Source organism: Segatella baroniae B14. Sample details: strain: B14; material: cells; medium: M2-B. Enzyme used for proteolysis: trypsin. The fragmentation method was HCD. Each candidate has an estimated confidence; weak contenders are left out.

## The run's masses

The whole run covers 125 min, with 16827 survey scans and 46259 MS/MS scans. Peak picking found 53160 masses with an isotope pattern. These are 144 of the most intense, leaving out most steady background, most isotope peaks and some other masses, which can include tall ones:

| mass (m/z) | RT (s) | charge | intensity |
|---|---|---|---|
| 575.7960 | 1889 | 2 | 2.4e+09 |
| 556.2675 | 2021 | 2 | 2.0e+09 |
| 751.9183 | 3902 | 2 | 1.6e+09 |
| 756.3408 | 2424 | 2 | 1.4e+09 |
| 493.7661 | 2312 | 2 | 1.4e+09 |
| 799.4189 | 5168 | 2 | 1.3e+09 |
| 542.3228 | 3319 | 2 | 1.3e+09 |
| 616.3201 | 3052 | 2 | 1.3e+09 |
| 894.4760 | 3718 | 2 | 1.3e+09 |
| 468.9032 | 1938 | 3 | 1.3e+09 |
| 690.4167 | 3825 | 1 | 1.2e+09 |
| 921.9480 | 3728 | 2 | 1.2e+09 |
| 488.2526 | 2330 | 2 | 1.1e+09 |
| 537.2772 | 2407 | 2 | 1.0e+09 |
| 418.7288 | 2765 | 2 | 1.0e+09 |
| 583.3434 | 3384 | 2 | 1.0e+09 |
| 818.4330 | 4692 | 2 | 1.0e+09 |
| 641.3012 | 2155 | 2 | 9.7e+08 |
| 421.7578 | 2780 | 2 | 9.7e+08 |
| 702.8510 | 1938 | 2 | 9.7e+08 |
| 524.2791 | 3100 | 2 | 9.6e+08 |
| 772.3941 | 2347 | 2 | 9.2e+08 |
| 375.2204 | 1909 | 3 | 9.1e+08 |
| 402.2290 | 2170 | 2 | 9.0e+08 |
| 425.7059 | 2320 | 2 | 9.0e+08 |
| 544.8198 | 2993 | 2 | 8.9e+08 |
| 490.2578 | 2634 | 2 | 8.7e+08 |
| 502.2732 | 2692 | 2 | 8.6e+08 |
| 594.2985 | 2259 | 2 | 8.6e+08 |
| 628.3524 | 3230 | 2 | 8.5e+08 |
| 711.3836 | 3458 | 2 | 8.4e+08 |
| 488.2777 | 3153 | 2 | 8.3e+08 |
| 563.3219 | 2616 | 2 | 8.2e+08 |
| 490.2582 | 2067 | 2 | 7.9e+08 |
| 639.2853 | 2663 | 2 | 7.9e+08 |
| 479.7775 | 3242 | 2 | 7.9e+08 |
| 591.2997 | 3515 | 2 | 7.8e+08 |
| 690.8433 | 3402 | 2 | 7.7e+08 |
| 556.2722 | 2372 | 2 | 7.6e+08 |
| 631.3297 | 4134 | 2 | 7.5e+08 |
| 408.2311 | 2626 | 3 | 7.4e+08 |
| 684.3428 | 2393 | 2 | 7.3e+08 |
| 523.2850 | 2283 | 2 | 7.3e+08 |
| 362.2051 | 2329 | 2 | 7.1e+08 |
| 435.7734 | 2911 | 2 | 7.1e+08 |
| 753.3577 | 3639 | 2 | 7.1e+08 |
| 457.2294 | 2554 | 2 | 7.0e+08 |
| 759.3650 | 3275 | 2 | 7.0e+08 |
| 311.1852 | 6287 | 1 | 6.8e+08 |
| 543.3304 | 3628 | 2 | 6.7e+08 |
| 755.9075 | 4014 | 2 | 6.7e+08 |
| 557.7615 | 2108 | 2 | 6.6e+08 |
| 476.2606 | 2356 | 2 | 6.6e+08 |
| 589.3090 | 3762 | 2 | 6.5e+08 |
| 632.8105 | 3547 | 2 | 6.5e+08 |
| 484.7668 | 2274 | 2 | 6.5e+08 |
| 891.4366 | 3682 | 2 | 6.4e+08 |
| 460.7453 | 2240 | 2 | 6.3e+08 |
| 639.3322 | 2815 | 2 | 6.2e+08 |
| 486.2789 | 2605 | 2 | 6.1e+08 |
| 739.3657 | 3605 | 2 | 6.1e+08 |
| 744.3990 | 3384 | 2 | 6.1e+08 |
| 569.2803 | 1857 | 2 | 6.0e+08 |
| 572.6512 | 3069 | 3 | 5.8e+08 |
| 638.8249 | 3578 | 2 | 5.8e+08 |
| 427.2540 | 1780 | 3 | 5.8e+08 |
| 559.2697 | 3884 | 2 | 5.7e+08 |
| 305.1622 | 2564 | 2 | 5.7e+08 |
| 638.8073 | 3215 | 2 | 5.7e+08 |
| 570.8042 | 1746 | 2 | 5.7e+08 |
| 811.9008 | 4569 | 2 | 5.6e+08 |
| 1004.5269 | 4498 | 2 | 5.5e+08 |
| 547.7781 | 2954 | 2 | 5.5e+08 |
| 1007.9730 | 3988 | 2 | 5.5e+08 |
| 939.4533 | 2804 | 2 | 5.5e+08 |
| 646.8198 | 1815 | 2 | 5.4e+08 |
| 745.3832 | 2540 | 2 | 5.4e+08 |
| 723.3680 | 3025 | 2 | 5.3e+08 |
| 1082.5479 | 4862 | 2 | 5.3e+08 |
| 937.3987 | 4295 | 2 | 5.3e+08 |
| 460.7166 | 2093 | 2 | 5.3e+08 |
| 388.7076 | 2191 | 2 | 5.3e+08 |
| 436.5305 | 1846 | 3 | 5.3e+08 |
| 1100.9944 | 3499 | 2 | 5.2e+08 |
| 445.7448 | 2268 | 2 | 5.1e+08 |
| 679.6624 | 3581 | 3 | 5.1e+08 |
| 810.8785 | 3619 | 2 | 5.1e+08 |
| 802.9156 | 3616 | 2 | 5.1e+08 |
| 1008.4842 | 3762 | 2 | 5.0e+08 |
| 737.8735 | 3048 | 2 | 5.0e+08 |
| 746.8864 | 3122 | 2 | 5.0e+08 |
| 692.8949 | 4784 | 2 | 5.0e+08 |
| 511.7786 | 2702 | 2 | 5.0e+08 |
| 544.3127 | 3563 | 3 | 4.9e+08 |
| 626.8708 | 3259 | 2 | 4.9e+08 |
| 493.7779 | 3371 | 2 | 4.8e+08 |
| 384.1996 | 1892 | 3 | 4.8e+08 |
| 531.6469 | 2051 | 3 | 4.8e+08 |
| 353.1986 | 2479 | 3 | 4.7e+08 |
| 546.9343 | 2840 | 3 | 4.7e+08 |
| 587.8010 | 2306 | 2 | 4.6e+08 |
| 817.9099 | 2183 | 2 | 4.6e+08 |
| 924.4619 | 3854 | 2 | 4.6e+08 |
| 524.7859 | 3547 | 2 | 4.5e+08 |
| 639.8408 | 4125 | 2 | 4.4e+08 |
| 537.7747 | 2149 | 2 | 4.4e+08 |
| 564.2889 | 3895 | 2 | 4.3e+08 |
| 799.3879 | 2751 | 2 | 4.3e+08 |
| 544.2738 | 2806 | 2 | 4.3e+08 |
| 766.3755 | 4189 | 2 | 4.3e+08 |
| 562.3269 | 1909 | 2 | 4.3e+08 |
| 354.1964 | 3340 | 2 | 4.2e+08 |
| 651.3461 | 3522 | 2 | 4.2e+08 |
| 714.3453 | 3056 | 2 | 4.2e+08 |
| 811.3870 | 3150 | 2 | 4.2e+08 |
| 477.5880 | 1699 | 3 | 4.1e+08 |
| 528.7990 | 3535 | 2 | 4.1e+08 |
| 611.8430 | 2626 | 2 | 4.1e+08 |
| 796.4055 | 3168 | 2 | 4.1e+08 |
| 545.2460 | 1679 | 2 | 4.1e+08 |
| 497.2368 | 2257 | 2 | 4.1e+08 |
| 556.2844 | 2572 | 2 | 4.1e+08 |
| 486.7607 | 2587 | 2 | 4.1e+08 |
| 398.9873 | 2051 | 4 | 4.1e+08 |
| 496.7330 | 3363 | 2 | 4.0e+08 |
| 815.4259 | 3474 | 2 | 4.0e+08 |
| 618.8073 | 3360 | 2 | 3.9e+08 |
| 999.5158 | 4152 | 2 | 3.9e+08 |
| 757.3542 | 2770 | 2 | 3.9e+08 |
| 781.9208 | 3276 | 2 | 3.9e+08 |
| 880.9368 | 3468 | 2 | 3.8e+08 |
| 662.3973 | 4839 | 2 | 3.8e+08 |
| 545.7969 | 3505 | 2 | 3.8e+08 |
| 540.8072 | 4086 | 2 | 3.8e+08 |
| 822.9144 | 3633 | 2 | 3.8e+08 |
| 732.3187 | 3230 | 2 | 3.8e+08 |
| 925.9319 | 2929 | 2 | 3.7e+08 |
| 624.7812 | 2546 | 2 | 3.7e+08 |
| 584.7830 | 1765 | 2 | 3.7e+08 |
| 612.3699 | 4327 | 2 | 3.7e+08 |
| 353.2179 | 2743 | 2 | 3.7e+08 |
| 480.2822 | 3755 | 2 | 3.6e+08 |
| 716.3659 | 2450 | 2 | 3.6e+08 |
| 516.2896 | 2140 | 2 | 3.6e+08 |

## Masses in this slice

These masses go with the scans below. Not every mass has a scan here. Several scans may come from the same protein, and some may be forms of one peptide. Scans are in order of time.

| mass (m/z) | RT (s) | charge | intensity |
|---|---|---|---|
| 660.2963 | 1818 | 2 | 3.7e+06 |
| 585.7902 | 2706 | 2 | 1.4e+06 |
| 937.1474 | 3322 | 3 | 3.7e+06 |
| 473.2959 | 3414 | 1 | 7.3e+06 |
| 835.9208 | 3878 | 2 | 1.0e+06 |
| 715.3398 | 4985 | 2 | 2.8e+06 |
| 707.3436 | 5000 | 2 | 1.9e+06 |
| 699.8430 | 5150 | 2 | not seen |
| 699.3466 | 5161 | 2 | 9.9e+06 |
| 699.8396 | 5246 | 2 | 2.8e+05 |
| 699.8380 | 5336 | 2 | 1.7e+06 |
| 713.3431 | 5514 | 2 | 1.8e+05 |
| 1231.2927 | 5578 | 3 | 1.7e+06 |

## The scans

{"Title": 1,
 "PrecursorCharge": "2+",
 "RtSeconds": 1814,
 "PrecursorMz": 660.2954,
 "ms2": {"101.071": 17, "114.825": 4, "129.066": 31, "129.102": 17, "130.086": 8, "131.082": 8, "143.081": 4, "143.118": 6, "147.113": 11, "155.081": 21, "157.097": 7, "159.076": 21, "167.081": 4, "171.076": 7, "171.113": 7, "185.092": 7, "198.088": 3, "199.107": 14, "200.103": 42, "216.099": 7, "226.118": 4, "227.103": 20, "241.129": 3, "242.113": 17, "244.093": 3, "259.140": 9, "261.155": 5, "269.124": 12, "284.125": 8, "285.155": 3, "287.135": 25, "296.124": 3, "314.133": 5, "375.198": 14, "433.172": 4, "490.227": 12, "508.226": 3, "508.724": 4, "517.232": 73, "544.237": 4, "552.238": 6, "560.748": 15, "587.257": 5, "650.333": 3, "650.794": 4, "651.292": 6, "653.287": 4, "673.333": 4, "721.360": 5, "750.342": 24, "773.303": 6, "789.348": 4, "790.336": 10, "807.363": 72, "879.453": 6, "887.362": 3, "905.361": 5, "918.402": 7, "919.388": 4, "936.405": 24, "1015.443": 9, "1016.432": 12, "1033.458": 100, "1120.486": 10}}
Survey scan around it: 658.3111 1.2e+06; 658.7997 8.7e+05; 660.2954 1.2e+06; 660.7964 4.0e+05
Labelled peaks: y1 (147.113) | y2 (261.155) | y3 (375.198) | y4 (490.227) | y5 (653.287) | y6 (750.342) | y7 (807.363) | y8 (936.405) | y9 (1033.458) | y9^2 (517.232) | y10 (1120.486) | y10^2 (560.748) | b2 (129.066) | b3 (200.103) | b4 (287.135) | y1-H2O (129.102) | y1-NH3 (130.086) | y7-H2O (789.348) | y7-NH3 (790.336) | y8-H2O (918.402) | y9-H2O (1015.443) | y9-NH3 (1016.432) | y9-H2O^2 (508.226) | y9-NH3^2 (508.724) | y11-H2O^2 (587.257) | b4-H2O (269.124) | b7-H2O (552.238) | a2 (101.071) | a4 (259.140) | precursor-H2O^2 (651.292) | AS-CO internal (131.082) | AA internal (143.081) | GP internal (155.081) | SP-CO internal (157.097) | AS internal (159.076) | SP-H2O internal (167.081) | SP internal (185.092) | PE-CO internal (199.107) | PE internal (227.103) | PEG internal (284.125) | SPE-H2O internal (296.124) | SPE internal (314.133) | GPYD internal (433.172) | PEGPY internal (544.237)
Putative peptide: GAASPEGPYDNNK (high)

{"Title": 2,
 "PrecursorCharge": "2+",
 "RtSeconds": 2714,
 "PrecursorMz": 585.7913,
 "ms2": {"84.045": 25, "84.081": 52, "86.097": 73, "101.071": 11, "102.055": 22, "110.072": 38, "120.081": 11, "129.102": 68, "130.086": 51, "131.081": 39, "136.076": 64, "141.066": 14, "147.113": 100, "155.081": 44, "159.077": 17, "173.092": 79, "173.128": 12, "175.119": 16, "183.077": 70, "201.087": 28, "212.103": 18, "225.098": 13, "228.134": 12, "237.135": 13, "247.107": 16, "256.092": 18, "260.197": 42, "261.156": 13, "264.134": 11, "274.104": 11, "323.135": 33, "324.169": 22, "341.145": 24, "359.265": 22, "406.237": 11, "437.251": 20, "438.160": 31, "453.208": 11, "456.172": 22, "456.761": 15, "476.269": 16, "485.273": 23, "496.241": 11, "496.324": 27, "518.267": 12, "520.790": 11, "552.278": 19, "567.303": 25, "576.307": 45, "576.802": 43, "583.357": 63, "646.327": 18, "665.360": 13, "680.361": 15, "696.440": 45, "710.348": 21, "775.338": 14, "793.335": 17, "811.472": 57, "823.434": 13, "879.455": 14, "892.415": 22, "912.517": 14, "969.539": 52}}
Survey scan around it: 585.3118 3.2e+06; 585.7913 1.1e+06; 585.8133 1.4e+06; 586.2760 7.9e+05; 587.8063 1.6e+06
Labelled peaks: y1 (147.113) | y4 (496.241) | y6 (680.361) | y8 (879.455) | y1-H2O (129.102) | y1-NH3 (130.086) | a1 (101.071) | a2 (264.134) | Imm-Q-NH3 (84.045) | Imm-K-NH3 (84.081) | Imm-L/I (86.097) | Imm-Y (136.076)
Putative peptide: QYAQAIDAYK (fairly high)
Probable second peptide in the scan: EAGTDLSHVIK/2 at m/z 585.31, with b2 (201.087) | y2 (260.197) | y3 (359.265) | y4 (496.324) | y5 (583.357) | y6 (696.440) | y7 (811.472) | y8 (912.517) | y9 (969.539)

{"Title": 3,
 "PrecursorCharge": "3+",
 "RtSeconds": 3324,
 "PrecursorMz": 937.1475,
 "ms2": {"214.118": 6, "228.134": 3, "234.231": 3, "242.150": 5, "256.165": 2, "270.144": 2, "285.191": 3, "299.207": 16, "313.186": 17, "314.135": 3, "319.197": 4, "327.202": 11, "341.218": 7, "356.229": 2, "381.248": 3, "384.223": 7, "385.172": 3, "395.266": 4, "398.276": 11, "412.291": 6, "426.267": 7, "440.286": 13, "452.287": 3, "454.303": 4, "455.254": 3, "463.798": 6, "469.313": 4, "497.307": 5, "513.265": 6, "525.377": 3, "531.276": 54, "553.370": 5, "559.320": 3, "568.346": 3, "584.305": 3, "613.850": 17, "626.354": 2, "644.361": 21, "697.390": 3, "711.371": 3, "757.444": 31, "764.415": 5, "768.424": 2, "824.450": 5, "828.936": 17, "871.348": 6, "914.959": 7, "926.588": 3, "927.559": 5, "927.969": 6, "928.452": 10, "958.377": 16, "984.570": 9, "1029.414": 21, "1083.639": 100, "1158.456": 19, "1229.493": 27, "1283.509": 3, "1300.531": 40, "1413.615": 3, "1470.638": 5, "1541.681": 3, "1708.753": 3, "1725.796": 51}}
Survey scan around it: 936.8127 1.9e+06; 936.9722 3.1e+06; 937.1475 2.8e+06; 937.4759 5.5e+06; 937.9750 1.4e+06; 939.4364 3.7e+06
Labelled peaks: nothing assigned
Putative peptide: unidentified

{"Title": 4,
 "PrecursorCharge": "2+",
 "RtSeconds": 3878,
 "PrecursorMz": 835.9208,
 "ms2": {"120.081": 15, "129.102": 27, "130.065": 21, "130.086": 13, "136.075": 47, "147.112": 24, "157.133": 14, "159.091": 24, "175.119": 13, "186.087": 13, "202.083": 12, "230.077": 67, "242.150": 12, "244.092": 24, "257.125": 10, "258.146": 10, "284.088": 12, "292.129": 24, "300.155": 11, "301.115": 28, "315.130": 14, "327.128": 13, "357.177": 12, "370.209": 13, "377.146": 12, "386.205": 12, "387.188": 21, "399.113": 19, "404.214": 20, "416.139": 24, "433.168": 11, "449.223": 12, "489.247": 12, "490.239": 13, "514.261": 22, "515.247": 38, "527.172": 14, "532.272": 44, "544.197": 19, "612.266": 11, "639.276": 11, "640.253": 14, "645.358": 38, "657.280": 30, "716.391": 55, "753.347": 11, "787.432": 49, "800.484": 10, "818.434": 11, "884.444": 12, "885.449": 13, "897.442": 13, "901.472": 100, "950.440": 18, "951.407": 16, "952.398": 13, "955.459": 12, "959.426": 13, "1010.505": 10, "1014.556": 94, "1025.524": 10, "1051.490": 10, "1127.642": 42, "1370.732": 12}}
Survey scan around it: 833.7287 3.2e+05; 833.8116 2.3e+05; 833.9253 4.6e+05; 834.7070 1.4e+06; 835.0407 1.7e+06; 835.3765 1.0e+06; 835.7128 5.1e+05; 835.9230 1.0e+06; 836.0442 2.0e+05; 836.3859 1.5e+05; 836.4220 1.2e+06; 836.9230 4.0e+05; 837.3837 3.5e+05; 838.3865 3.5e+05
Labelled peaks: y1 (147.112) | y3 (404.214) | y4 (532.272) | y5 (645.358) | y6 (716.391) | y7 (787.432) | y8 (901.472) | y9 (1014.556) | y10 (1127.642) | y12 (1370.732) | b2 (230.077) | b3 (301.115) | b4 (416.139) | b5 (544.197) | b6 (657.280) | b9 (955.459) | y1-H2O (129.102) | y1-NH3 (130.086) | y2-H2O (258.146) | y3-H2O (386.205) | y3-NH3 (387.188) | y4-H2O (514.261) | y4-NH3 (515.247) | y8-NH3 (884.444) | b3-NH3 (284.088) | b4-NH3 (399.113) | b5-NH3 (527.172) | b6-H2O (639.276) | b6-NH3 (640.253) | b7-NH3 (753.347) | a2 (202.083) | NA internal (186.087) | QL internal (242.150) | DQ internal (244.092) | QQ internal (257.125) | ADQ internal (315.130) | DQL internal (357.177) | IQQ internal (370.209) | y8-NH3 iso1 (885.449)
Putative peptide: DNADQLLNAAIQQEK (high)

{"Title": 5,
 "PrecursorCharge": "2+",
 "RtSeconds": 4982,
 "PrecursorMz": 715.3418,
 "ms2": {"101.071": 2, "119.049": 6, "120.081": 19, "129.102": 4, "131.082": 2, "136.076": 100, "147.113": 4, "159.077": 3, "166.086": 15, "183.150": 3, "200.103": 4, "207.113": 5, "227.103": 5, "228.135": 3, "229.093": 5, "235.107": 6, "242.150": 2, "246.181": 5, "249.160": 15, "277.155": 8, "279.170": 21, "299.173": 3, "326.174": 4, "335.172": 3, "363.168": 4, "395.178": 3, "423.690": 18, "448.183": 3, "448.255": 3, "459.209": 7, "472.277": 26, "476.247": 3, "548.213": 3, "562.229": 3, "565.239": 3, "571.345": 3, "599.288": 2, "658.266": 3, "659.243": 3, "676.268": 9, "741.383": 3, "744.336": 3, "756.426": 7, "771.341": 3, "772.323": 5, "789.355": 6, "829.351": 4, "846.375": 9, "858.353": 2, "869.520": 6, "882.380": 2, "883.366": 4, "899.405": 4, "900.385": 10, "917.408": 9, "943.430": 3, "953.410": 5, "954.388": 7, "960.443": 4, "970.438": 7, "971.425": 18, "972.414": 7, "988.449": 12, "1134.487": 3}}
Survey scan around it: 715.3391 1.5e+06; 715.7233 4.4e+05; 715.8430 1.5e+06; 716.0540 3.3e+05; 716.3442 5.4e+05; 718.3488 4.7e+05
Labelled peaks: y1 (166.086) | y2 (279.170) | b2 (229.093) | b4 (548.213) | b5 (676.268) | b6 (789.355) | b7 (846.375) | b8 (917.408) | b9 (988.449) | b5-NH3 (659.243) | b6-H2O (771.341) | b6-NH3 (772.323) | b7-NH3 (829.351) | b8-H2O (899.405) | b8-NH3 (900.385) | b9-H2O (970.438) | b9-NH3 (971.425) | b10-NH3 (1134.487) | GAA internal (200.103) | AY-CO internal (207.113) | AY internal (235.107) | QI internal (242.150) | YL-CO internal (249.160) | YL internal (277.155) | QIG internal (299.173) | GAAY internal (363.168) | TW[Dioxidation]Q internal (448.183) | NTW[Dioxidation]Q internal (562.229) | Imm-Q (101.071) | Imm-F (120.081) | Imm-Y (136.076)
Putative peptide: NNTW[Dioxidation]QIGAAYLF (fairly high)

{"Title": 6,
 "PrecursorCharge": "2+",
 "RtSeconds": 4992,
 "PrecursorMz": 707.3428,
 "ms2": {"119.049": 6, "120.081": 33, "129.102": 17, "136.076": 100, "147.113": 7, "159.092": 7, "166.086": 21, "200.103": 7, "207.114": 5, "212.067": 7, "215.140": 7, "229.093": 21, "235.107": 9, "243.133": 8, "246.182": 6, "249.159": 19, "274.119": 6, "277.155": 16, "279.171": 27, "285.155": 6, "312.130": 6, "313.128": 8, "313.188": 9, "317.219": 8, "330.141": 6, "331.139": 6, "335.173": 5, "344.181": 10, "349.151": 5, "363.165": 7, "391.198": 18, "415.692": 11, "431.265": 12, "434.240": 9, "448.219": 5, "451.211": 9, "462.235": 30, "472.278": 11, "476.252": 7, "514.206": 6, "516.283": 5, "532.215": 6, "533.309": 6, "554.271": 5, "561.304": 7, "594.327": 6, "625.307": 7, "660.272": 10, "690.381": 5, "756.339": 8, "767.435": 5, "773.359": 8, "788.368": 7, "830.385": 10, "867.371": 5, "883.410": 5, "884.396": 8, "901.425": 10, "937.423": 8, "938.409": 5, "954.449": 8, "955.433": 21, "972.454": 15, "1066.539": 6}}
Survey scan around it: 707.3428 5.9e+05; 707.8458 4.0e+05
Compared with scan 5, the neutral mass is about 16.00 Da lighter. Shared peaks include that scan's b2, y1 and y2. Moved by the same mass: that scan's b4 to 532.215, b5 to 660.272, b6 to 773.359, b7 to 830.385, b8 to 901.425.
Labelled peaks: y1 (166.086) | y2 (279.171) | b2 (229.093) | b3 (330.141) | b4 (532.215) | b5 (660.272) | b6 (773.359) | b7 (830.385) | b8 (901.425) | b9 (972.454) | b2-NH3 (212.067) | b3-H2O (312.130) | b4-H2O (514.206) | b6-NH3 (756.339) | b8-H2O (883.410) | b8-NH3 (884.396) | b9-H2O (954.449) | b9-NH3 (955.433) | GAA internal (200.103) | AY-CO internal (207.114) | AY internal (235.107) | YL-CO internal (249.159) | YL internal (277.155) | IGAA internal (313.188) | W[Oxidation]Q internal (331.139) | GAAY internal (363.165) | Imm-F (120.081) | Imm-Y (136.076) | Imm-W (159.092)
Putative peptide: NNTW[Oxidation]QIGAAYLF (fairly high)

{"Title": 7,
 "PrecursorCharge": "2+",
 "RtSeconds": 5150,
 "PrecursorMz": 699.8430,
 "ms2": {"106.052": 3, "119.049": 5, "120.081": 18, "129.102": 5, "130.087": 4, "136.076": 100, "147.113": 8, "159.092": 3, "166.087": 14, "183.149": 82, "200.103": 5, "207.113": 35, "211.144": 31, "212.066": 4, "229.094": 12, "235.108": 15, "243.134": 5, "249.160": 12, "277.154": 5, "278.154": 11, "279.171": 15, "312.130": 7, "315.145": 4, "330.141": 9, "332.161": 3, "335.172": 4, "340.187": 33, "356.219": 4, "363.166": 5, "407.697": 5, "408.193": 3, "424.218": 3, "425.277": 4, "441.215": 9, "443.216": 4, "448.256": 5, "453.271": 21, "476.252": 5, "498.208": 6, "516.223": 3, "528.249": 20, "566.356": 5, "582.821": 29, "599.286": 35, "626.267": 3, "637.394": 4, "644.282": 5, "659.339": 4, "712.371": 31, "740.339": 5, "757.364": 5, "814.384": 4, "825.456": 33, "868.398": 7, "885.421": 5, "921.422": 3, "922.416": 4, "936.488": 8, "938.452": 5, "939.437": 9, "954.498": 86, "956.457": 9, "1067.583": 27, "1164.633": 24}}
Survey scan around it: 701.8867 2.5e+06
Labelled peaks: y1 (166.087) | y2 (279.171) | b2 (229.094) | b3 (330.141) | b4 (516.223) | b5 (644.282) | b6 (757.364) | b7 (814.384) | b8 (885.421) | b9 (956.457) | b2-NH3 (212.066) | b3-H2O (312.130) | b4-H2O (498.208) | b5-H2O (626.267) | b6-NH3 (740.339) | b8-NH3 (868.398) | b9-H2O (938.452) | b9-NH3 (939.437) | GAA internal (200.103) | GAAY internal (363.166) | Imm-F (120.081) | Imm-Y (136.076) | Imm-W (159.092)
Putative peptide: NNTWQIGAAYLF via the M+1 peak (high)

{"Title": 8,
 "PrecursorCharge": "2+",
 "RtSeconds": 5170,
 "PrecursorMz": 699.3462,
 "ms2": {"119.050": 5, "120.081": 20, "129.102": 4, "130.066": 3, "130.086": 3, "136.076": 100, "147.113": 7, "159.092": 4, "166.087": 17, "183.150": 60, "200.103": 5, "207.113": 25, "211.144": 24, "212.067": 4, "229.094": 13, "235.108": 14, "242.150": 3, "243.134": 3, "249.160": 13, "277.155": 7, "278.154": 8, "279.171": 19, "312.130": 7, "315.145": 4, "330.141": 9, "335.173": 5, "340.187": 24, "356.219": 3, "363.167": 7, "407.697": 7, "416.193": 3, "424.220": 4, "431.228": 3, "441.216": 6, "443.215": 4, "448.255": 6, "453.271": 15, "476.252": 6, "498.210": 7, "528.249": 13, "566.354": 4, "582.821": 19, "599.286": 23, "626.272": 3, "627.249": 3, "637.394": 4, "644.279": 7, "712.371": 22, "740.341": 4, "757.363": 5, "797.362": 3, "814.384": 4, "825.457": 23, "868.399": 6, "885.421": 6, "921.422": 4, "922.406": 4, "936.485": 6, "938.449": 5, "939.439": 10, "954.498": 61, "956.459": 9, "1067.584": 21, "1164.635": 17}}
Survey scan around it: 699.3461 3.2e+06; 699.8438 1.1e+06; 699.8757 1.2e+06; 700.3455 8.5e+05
Against scan 6, this peptide measures about 15.99 Da lighter. The peaks in common include scan 6's b2, b3, y1 and y2. Moved by the same mass: scan 6's b5 to 644.279, b6 to 757.363, b7 to 814.384, b8 to 885.421, b9 to 956.459.
Labelled peaks: y1 (166.087) | y2 (279.171) | b2 (229.094) | b3 (330.141) | b5 (644.279) | b6 (757.363) | b7 (814.384) | b8 (885.421) | b9 (956.459) | b2-NH3 (212.067) | b3-H2O (312.130) | b4-H2O (498.210) | b5-H2O (626.272) | b5-NH3 (627.249) | b6-NH3 (740.341) | b7-NH3 (797.362) | b8-NH3 (868.399) | b9-H2O (938.449) | b9-NH3 (939.439) | GAA internal (200.103) | IGA internal (242.150) | GAAY internal (363.167) | TWQ internal (416.193) | Imm-F (120.081) | Imm-Y (136.076) | Imm-W (159.092)
Putative peptide: NNTWQIGAAYLF (high)

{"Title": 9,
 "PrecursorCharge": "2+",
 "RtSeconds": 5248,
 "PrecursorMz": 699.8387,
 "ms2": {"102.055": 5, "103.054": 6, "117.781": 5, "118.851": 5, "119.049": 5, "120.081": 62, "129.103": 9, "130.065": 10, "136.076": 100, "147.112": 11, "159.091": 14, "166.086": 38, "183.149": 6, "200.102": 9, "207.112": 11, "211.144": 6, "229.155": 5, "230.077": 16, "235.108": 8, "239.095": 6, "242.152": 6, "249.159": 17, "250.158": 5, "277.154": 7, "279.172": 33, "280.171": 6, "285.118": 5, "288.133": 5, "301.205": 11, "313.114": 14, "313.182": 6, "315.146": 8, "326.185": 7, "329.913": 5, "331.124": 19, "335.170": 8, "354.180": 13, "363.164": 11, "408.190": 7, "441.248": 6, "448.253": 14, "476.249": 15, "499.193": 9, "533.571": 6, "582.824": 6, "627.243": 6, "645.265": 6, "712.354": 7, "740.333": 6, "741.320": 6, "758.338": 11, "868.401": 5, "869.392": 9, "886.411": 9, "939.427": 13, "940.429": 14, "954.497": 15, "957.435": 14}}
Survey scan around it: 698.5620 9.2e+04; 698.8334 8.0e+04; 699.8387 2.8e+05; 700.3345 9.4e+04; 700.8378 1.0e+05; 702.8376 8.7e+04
Relative to scan 8, this peptide measures about 0.99 Da heavier. The peaks in common include that scan's y1 and y2. Shifted by that mass: scan 8's b2 to 230.077, b3 to 331.124, b5 to 645.265, b6 to 758.338, b8 to 886.411.
Labelled peaks: y1 (166.086) | y2 (279.172) | b2 (230.077) | b3 (331.124) | b5 (645.265) | b6 (758.338) | b8 (886.411) | b9 (957.435) | b3-H2O (313.114) | b4-H2O (499.193) | b5-H2O (627.243) | b6-H2O (740.333) | b6-NH3 (741.320) | b8-H2O (868.401) | b8-NH3 (869.392) | b9-H2O (939.427) | b9-NH3 (940.429) | GAA internal (200.102) | AY-CO internal (207.112) | AY internal (235.108) | QI internal (242.152) | YL-CO internal (249.159) | YL internal (277.154) | TW internal (288.133) | WQ internal (315.146) | GAAY internal (363.164) | Imm-F (120.081) | Imm-Y (136.076) | Imm-W (159.091)
Putative peptide: N[Deamidated]NTWQIGAAYLF (low); else NN[Deamidated]TWQIGAAYLF (low)

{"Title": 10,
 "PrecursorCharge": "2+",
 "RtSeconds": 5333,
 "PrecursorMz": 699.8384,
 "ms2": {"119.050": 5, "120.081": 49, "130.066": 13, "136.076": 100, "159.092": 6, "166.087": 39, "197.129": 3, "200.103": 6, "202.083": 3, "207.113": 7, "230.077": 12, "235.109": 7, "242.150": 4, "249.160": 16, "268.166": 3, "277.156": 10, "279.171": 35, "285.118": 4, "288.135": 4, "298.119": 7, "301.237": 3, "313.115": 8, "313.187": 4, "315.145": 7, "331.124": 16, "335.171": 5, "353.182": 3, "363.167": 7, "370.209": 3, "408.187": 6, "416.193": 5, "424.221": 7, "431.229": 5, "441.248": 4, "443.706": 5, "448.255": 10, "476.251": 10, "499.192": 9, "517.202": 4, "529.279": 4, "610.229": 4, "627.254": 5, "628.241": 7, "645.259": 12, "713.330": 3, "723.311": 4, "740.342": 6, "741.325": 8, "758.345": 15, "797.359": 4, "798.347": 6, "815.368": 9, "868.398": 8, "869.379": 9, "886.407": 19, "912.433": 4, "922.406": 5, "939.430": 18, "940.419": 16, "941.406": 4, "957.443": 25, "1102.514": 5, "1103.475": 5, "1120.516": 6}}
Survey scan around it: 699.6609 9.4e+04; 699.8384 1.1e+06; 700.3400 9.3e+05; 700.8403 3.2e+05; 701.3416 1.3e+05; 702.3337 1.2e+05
Compared with scan 8, this peptide measures about 0.98 Da heavier. The peaks in common include scan 8's y1 and y2. Shifted by that mass: scan 8's b2 to 230.077, b3 to 331.124, b5 to 645.259, b6 to 758.345, b7 to 815.368.
Labelled peaks: y1 (166.087) | y2 (279.171) | b2 (230.077) | b3 (331.124) | b4 (517.202) | b5 (645.259) | b6 (758.345) | b7 (815.368) | b8 (886.407) | b9 (957.443) | b10 (1120.516) | y3-H2O (424.221) | b3-H2O (313.115) | b4-H2O (499.192) | b5-H2O (627.254) | b5-NH3 (628.241) | b6-H2O (740.342) | b6-NH3 (741.325) | b7-H2O (797.359) | b7-NH3 (798.347) | b8-H2O (868.398) | b8-NH3 (869.379) | b9-H2O (939.430) | b9-NH3 (940.419) | b10-NH3 (1103.475) | a2 (202.083) | GAA internal (200.103) | AY-CO internal (207.113) | AY internal (235.109) | QI internal (242.150) | YL-CO internal (249.160) | YL internal (277.156) | TW internal (288.135) | IGAA internal (313.187) | WQ internal (315.145) | GAAY internal (363.167) | QIGA internal (370.209) | TWQ internal (416.193) | TWQI internal (529.279) | Imm-F (120.081) | Imm-Y (136.076) | Imm-W (159.092)
Putative peptide: NN[Deamidated]TWQIGAAYLF (fairly high); else N[Deamidated]NTWQIGAAYLF (very low)

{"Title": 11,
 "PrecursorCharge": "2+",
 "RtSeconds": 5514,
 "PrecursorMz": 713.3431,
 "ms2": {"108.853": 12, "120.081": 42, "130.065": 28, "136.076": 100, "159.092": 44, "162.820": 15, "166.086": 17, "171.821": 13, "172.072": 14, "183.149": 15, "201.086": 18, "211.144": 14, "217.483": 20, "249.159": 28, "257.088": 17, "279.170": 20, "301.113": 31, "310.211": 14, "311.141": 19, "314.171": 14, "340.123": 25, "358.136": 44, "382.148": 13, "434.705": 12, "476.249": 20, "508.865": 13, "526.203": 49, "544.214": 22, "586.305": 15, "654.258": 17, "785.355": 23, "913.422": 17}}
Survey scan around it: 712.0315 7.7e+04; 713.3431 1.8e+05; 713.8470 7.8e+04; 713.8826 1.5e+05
Compared with scan 8, this peptide measures about 27.99 Da heavier. The peaks in common include scan 8's y1 and y2. Shifted by that mass: that scan's b2 to 257.088, b3 to 358.136, b6 to 785.355, b8 to 913.422.
Labelled peaks: y1 (166.086) | y2 (279.170) | b2 (257.088) | b3 (358.136) | b4 (544.214) | b6 (785.355) | b8 (913.422) | b3-H2O (340.123) | b4-H2O (526.203) | b5-H2O (654.258) | Imm-F (120.081) | Imm-Y (136.076) | Imm-W (159.092)
Putative peptide: [Formyl]-NNTWQIGAAYLF (fairly high)

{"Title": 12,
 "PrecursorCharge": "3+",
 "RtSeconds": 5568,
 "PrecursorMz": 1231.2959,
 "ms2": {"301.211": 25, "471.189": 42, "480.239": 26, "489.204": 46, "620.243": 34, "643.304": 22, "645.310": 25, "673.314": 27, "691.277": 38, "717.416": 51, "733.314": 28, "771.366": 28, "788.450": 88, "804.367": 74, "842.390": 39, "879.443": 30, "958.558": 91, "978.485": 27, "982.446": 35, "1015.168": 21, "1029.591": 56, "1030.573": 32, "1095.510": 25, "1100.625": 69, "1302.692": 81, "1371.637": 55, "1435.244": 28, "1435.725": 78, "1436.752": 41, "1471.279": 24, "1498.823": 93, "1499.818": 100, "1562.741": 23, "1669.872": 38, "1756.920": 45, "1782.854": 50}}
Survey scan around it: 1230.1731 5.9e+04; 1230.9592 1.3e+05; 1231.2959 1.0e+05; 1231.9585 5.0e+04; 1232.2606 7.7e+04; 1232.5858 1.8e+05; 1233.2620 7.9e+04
Labelled peaks: nothing assigned
Putative peptide: no confident match

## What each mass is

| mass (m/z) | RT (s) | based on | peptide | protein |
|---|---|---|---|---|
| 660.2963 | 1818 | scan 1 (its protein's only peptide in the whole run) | GAASPEGPYDNNK | OmpA family protein (D8DV12) (rests on one peptide) |
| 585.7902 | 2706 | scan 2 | QYAQAIDAYK | batC |
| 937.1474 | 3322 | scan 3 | not assigned | - |
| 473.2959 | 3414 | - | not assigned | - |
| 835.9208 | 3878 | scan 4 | DNADQLLNAAIQQEK | batC |
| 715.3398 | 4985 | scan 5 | NNTW[Dioxidation]QIGAAYLF | Outer membrane protein beta-barrel domain-containing protein (D8DU39) |
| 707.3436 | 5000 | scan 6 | NNTW[Oxidation]QIGAAYLF | Outer membrane protein beta-barrel domain-containing protein (D8DU39) |
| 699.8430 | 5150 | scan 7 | NNTWQIGAAYLF via the M+1 peak | Outer membrane protein beta-barrel domain-containing protein (D8DU39) |
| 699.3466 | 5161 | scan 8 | NNTWQIGAAYLF | Outer membrane protein beta-barrel domain-containing protein (D8DU39) |
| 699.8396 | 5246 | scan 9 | N[Deamidated]NTWQIGAAYLF (site uncertain) | Outer membrane protein beta-barrel domain-containing protein (D8DU39) |
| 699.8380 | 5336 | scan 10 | NN[Deamidated]TWQIGAAYLF (site uncertain) | Outer membrane protein beta-barrel domain-containing protein (D8DU39) |
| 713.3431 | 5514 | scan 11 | [Formyl]-NNTWQIGAAYLF | Outer membrane protein beta-barrel domain-containing protein (D8DU39) |
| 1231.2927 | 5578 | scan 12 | not assigned | - |

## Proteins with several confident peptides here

- Scans 2 and 4: 2 peptides of BatC protein (batC, D8DWL7, Segatella baroniae). These scans cover residues 81-90 and 172-186 of its 208 residues.